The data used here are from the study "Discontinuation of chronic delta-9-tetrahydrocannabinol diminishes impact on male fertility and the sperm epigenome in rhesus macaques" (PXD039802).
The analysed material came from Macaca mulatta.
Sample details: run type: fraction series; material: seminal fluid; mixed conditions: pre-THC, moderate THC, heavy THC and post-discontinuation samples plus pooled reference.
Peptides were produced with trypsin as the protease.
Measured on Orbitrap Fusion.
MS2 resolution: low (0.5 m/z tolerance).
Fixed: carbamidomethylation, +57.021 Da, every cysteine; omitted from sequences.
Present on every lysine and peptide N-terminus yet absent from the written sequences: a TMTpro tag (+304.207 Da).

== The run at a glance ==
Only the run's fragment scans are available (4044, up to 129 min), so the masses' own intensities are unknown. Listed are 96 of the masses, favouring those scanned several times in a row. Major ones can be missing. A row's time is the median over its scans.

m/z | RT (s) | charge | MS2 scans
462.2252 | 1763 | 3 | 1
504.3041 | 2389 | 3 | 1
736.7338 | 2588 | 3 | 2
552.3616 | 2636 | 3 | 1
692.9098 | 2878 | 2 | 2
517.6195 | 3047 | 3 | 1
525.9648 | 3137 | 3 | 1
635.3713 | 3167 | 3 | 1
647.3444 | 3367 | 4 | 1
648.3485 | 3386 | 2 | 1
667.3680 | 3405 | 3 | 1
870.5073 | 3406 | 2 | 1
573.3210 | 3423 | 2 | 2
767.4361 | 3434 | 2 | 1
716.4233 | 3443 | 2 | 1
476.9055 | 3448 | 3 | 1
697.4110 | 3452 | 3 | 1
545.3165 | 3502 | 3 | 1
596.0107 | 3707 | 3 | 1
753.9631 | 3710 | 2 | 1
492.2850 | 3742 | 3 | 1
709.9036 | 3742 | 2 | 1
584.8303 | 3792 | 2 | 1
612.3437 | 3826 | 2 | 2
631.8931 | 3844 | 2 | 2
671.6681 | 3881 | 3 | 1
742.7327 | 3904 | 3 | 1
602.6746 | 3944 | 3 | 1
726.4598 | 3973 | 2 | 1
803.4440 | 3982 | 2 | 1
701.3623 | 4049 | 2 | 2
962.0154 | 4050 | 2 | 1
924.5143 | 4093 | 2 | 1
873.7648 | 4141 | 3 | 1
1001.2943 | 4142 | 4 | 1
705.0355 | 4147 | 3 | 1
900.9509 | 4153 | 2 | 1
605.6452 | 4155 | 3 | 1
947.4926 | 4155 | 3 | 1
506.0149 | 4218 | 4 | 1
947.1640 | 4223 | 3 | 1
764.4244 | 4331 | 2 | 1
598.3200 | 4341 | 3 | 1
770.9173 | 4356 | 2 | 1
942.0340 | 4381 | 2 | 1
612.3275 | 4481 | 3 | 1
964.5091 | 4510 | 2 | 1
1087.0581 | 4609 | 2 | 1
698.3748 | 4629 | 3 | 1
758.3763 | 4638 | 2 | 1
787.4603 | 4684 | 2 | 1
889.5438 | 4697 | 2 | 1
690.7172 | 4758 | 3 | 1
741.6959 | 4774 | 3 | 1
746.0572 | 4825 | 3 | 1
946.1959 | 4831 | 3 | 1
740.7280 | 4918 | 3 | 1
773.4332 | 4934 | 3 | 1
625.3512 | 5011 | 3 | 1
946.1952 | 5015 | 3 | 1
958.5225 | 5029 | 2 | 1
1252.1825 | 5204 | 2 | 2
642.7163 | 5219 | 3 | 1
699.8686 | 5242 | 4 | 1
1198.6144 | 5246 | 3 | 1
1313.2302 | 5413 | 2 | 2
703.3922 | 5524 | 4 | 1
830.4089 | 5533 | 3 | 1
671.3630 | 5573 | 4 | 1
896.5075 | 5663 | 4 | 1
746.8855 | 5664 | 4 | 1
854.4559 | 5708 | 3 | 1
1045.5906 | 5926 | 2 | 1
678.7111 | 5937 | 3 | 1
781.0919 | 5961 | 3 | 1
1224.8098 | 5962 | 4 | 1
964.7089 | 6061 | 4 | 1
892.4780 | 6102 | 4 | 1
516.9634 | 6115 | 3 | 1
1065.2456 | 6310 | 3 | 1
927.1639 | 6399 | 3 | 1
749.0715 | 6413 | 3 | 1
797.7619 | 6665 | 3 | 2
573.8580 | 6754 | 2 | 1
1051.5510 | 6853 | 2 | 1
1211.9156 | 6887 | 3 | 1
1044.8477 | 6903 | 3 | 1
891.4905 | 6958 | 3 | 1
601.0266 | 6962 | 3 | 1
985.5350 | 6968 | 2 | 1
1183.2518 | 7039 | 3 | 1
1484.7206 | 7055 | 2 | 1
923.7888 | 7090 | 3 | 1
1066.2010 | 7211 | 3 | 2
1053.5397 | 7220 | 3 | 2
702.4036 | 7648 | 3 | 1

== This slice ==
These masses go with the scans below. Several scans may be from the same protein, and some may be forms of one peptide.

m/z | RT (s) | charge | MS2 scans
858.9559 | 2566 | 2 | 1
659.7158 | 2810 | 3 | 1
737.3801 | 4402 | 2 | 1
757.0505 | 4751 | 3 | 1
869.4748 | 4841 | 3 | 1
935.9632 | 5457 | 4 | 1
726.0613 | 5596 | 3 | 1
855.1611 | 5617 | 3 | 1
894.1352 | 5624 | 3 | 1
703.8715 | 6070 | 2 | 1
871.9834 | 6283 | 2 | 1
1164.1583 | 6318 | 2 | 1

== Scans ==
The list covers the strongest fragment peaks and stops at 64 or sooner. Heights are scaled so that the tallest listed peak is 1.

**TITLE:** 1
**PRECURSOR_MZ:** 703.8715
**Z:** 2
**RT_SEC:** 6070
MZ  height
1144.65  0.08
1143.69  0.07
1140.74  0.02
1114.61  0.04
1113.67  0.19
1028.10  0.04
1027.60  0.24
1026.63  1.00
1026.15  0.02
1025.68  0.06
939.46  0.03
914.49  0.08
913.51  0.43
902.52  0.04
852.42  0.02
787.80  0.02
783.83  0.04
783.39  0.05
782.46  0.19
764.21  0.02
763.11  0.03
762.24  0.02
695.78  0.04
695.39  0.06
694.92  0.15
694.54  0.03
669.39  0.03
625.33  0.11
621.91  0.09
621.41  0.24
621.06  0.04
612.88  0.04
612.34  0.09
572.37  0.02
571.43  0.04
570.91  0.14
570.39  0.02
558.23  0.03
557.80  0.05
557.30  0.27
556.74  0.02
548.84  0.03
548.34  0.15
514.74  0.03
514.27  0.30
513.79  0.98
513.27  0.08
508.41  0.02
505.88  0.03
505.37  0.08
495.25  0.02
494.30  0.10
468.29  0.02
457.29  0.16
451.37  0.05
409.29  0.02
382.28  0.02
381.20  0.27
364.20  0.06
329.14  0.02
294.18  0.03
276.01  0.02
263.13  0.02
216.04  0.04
Ions assigned:
y2	294.18
y3	381.20
y4	494.30
y5	625.33
y7	852.42
y8	939.46
b1	468.29
b3	669.39
b4	782.46
b5	913.51
b6	1026.63
b7	1113.67
y3-NH3	364.20
precursor-H2O++	694.92
y3 isotope	382.28
y4 isotope	495.25
b4 isotope	783.39
b5 isotope	914.49
b6 isotope	1027.60
b7 isotope	1114.61
Candidates, best first: {"YSNIMISQF": "99%"}

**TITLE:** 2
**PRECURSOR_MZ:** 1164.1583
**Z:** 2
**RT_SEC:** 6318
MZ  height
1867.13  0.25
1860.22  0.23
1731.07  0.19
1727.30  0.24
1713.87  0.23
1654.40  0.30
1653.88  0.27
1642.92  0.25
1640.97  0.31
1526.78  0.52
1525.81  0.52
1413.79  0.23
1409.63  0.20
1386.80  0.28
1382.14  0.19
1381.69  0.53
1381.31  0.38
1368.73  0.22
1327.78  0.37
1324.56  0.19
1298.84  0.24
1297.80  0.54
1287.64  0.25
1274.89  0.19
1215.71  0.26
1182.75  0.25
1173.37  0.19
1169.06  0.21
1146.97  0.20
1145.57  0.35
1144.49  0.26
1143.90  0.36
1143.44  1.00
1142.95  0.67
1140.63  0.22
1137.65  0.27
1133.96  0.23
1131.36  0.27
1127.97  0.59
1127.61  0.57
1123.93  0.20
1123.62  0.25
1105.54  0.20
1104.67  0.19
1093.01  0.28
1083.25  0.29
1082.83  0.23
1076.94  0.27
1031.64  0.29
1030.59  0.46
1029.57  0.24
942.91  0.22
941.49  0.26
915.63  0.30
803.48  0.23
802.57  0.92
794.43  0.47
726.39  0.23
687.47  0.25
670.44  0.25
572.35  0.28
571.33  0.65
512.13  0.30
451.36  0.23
Ions assigned:
y1	451.36
y3	726.39
y5	941.49
y7	1182.75
y8	1297.80
y10	1525.81
y11	1640.97
y13	1867.13
b4	687.47
b5	802.57
b6	915.63
b7	1030.59
b8	1145.57
b10	1386.80
b4-NH3	670.44
b8-H2O	1127.61
b10-H2O	1368.73
b5 isotope	803.48
b7 isotope	1031.64
y8 isotope	1298.84
y10 isotope	1526.78
Candidates, best first: {"GVLLDIDDLQTNQFK": "99%"}

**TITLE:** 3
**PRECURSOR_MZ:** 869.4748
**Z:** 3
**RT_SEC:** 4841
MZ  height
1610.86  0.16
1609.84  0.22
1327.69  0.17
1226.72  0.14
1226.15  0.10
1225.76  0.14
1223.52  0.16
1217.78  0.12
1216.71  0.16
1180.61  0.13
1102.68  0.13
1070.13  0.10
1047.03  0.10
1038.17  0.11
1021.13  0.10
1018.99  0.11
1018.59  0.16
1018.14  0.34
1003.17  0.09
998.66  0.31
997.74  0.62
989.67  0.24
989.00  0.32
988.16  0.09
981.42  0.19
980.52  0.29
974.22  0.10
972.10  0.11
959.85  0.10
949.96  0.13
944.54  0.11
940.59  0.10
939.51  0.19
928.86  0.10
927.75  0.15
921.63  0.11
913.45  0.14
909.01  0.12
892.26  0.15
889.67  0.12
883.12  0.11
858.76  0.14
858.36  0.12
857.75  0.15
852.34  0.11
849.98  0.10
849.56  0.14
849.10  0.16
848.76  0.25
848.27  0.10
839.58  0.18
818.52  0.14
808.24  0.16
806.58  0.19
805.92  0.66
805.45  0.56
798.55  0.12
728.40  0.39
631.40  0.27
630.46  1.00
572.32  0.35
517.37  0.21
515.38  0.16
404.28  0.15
Ions assigned:
y5	515.38
y6	572.32
y8	728.40
y10	980.52
y12	1180.61
y13	1327.69
y16	1609.84
y16++	805.45
y20++	989.00
b1	404.28
b2	517.37
b3	630.46
b5	798.55
b7	997.74
b17++	1018.14
b22++	1216.71
b3 isotope	631.40
y10 isotope	981.42
b7 isotope	998.66
y16 isotope	1610.86
Candidates, best first: {"VLIPAAQPGQFTVDHGVGPGADR": "99%"}

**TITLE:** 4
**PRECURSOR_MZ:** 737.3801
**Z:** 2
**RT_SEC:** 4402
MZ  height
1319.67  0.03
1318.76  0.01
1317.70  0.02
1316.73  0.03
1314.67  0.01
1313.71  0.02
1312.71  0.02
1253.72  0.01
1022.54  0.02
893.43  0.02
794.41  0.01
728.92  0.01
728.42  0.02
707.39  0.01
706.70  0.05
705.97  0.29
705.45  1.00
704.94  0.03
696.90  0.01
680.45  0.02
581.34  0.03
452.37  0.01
Ions assigned:
b1	452.37
b2	581.34
b3	680.45
Candidates, best first: {"FEVWNAM[Oxidation]TR": "90%"}

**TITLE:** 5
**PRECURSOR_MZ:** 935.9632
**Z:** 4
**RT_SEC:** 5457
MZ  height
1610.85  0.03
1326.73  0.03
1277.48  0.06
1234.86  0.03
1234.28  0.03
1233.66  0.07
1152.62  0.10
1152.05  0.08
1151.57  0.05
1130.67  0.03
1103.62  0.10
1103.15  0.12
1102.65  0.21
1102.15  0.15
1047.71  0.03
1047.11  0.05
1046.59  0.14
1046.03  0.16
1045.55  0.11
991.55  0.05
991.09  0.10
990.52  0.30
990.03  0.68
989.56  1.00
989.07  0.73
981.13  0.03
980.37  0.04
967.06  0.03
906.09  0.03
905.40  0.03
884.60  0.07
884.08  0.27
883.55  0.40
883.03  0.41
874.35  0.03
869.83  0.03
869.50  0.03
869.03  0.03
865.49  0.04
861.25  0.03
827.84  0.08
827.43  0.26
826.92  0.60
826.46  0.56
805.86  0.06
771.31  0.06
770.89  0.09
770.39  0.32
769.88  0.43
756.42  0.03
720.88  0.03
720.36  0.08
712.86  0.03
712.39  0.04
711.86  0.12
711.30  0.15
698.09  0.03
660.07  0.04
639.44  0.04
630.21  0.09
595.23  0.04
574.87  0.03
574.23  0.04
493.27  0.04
Ions assigned:
y9	865.49
y10	980.37
y17++	869.50
y20++	989.07
y21++	1045.55
y22++	1102.15
b7++	595.23
b9++	720.36
b10++	769.88
b11++	826.46
b12++	883.03
b14++	967.06
y8-NH3 or b9-H2O++	711.30
Candidates, best first: {"GQHCDTWSYVLIPAAQPGQFTVDHGVGPGADR": "90%"}

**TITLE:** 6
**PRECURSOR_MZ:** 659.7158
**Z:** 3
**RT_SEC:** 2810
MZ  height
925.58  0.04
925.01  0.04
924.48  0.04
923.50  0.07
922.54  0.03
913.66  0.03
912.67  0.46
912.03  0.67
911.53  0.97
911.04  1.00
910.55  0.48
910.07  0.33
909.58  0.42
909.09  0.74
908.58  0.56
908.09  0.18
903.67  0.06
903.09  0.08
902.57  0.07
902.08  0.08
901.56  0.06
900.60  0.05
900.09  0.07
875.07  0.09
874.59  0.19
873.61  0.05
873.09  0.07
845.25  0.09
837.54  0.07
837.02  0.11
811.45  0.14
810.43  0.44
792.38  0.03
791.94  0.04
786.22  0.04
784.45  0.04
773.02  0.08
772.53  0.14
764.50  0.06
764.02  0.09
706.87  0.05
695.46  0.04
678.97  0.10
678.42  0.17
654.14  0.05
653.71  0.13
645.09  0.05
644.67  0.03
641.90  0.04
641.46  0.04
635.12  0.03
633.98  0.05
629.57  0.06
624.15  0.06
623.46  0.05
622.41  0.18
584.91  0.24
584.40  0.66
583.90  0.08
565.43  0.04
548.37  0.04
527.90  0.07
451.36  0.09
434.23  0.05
Ions assigned:
y1	451.36
y2	565.43
y3	622.41
y5++	584.40
y8++	772.53
b3	695.46
b4	810.43
b5	923.50
b6++	678.42
precursor-H2O+++	653.71
y3 isotope	623.46
b4 isotope	811.45
b5 isotope	924.48
Candidates, best first: {"ECTDLKGNK": "99%"}

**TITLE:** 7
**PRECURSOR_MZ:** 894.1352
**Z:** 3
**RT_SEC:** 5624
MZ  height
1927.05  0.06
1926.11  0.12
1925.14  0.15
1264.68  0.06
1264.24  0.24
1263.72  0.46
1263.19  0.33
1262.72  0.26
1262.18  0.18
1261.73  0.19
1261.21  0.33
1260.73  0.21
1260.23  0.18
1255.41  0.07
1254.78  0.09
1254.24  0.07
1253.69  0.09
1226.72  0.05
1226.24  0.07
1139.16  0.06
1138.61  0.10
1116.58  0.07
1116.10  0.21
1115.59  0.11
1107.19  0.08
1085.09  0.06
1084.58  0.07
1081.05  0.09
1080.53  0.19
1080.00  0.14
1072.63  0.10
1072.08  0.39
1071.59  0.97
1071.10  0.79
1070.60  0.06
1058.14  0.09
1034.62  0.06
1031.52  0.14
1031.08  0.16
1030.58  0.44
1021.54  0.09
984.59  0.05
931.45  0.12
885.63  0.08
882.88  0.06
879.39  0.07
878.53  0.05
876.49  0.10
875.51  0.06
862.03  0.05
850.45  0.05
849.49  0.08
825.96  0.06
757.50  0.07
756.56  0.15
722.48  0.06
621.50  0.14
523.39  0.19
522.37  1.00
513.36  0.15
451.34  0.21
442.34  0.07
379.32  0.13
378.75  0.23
Ions assigned:
y4	513.36
y6	756.56
y6++	378.75
y10++	621.50
y14++	825.96
y15++	875.51
y18++	1058.14
b5	931.45
b6	1030.58
b14	1925.14
b16++	1084.58
b19++	1253.69
y6 isotope	757.50
b14 isotope	1926.11
Candidates, best first: {"TCFSMVPALQQELDSRPQLR": "90%"}

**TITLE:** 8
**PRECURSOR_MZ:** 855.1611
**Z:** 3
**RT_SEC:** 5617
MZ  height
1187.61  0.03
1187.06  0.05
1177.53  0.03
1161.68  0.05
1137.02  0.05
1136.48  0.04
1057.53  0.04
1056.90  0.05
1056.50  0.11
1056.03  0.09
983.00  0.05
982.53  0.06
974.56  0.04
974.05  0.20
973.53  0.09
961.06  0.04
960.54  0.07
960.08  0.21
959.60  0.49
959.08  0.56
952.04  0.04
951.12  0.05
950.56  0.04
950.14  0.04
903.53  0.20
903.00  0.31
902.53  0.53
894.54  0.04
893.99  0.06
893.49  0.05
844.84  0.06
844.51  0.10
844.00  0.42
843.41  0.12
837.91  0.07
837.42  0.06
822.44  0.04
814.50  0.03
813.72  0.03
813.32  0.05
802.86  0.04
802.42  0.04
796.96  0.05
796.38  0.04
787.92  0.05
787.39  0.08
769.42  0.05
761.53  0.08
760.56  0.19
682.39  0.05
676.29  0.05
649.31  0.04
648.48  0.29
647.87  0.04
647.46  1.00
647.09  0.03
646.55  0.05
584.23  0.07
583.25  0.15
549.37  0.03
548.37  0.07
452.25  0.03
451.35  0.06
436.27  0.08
Ions assigned:
y1	451.35
y3	647.46
y4	760.56
b15++	902.53
b16++	959.08
b14-H2O++	844.00
y4 isotope	761.53
Candidates, best first: {"LGDTNLNAGSENTLVIPVK": "60%", "anything else": "40%"}

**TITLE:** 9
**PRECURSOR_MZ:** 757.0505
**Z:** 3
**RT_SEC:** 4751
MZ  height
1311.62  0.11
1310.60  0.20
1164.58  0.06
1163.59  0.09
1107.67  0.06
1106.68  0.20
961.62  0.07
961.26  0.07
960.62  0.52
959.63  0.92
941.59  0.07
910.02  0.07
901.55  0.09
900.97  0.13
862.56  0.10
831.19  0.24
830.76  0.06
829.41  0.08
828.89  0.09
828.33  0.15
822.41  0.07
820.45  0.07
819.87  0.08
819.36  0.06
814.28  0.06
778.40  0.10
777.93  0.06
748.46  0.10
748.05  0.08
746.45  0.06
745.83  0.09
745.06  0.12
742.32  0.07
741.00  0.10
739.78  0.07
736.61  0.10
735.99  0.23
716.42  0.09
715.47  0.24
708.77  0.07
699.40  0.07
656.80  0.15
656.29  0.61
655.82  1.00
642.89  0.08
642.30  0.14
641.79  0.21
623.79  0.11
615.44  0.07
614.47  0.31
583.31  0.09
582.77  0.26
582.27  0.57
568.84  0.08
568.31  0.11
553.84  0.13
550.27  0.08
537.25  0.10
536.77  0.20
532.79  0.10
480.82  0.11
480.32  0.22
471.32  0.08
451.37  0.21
Ions assigned: none
Candidates, best first: no peptide assigned

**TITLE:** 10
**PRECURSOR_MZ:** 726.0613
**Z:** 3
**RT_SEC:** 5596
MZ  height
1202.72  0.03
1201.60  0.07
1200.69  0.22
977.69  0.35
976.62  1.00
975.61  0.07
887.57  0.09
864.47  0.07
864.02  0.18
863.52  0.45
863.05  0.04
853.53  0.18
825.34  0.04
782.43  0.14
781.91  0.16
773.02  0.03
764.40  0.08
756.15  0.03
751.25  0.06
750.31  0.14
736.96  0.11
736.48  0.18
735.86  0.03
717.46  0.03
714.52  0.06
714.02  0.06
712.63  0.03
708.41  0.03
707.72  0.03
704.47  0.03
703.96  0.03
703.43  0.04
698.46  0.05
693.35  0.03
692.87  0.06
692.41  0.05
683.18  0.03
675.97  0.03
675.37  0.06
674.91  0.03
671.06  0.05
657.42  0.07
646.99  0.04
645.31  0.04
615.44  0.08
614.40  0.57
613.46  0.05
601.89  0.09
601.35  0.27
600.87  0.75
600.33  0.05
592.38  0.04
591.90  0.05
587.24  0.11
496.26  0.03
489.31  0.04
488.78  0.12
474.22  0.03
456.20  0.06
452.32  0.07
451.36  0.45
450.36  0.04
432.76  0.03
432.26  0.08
Ions assigned:
y1	451.36
y2	614.40
y4	887.57
y7	1200.69
y7++	600.87
y8++	657.42
b4	764.40
b6	976.62
b6++	488.78
b11++	781.91
a4	736.48
b5 or b12++	863.52
y1 isotope	452.32
y2 isotope	615.44
b6 isotope	977.69
y7 isotope	1201.60
Candidates, best first: {"EGSWVIPESCLYK": "99%"}

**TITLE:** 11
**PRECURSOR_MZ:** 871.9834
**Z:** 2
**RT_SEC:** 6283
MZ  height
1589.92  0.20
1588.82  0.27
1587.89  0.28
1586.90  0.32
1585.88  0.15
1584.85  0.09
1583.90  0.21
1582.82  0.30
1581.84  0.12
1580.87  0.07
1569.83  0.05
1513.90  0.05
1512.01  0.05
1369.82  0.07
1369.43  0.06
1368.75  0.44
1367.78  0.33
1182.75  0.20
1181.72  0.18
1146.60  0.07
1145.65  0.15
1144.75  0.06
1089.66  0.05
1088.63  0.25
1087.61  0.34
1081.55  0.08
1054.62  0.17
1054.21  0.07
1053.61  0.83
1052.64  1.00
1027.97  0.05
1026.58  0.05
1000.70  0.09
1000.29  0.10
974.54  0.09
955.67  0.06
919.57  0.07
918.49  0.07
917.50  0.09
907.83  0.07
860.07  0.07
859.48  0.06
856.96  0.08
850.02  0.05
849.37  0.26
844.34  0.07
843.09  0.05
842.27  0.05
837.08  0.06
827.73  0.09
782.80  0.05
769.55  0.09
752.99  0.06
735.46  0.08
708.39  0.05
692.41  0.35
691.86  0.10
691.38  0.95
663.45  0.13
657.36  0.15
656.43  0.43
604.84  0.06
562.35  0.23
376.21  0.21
Ions assigned:
y6	656.43
y7	769.55
y8	955.67
y9	1052.64
y10	1181.72
y11	1367.78
b1	376.21
b2	562.35
b3	691.38
b5	974.54
b6	1087.61
a3	663.45
y6 isotope	657.36
y9 isotope	1053.61
b6 isotope	1088.63
Candidates, best first: {"AWEPWLPAEALR": "99%"}

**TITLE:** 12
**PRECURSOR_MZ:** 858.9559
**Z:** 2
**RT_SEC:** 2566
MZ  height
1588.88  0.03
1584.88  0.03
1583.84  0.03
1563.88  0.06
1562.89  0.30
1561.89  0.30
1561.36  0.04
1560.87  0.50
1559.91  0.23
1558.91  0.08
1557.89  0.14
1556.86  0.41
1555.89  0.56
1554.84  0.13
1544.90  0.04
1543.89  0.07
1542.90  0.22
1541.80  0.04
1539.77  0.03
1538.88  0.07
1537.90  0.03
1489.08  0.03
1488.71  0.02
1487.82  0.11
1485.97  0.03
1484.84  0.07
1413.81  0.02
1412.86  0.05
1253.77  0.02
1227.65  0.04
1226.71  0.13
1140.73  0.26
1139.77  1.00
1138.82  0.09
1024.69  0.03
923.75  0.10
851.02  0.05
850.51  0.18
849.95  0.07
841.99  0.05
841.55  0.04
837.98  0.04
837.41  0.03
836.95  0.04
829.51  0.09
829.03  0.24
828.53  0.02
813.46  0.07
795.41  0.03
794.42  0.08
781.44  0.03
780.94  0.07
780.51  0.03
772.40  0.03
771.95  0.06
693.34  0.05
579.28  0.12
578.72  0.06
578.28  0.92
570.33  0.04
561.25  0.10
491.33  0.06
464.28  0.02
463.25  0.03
Ions assigned:
y3	464.28
y4	578.28
y5	693.34
y6	794.42
y7	1226.71
b1	491.33
b2	923.75
b3	1024.69
b4	1139.77
b5	1253.77
b6	1413.81
b7	1542.90
y4-NH3	561.25
y6 isotope	795.41
b4 isotope	1140.73
y7 isotope	1227.65
b7 isotope	1543.89
Candidates, best first: {"WKTDNCER": "99%"}

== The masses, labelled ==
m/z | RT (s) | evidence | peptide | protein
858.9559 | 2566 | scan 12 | WKTDNCER | MSMB
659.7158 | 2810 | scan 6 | ECTDLKGNK | MSMB
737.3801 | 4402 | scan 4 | FEVWNAM[Oxidation]TR | LCN12
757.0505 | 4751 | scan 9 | unknown | -
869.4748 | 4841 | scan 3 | VLIPAAQPGQFTVDHGVGPGADR | LCN12
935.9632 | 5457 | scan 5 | GQHCDTWSYVLIPAAQPGQFTVDHGVGPGADR | LCN12
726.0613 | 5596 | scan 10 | EGSWVIPESCLYK | IQGAP2
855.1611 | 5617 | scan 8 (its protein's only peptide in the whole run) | LGDTNLNAGSENTLVIPVK (uncertain) | PRSS45P, if the peptide is right (rests on one peptide)
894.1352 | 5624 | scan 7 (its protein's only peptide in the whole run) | TCFSMVPALQQELDSRPQLR | ISOC2 (rests on one peptide)
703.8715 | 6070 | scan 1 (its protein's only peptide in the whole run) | YSNIMISQF | EXTL2 (rests on one peptide)
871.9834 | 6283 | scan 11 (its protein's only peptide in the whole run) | AWEPWLPAEALR | SMPD1 (rests on one peptide)
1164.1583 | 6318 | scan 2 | GVLLDIDDLQTNQFK | IQGAP2

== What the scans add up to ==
- Scans 2 and 10: 2 peptides of IQ motif containing GTPase activating protein 2 (IQGAP2, A0A5F7ZIQ2). These scans cover residues 640-652 and 1511-1525 of its 1596 residues.
- Scans 3, 4 and 5: 3 peptides of Epididymal-specific lipocalin-12 (LCN12, F7EEW4). These scans cover residues 76-116 of its 192 residues.
- Scans 6 and 12: 2 peptides of Beta-microseminoprotein (MSMB, P25142). These scans cover residues 37-45 and 52-59 of its 114 residues.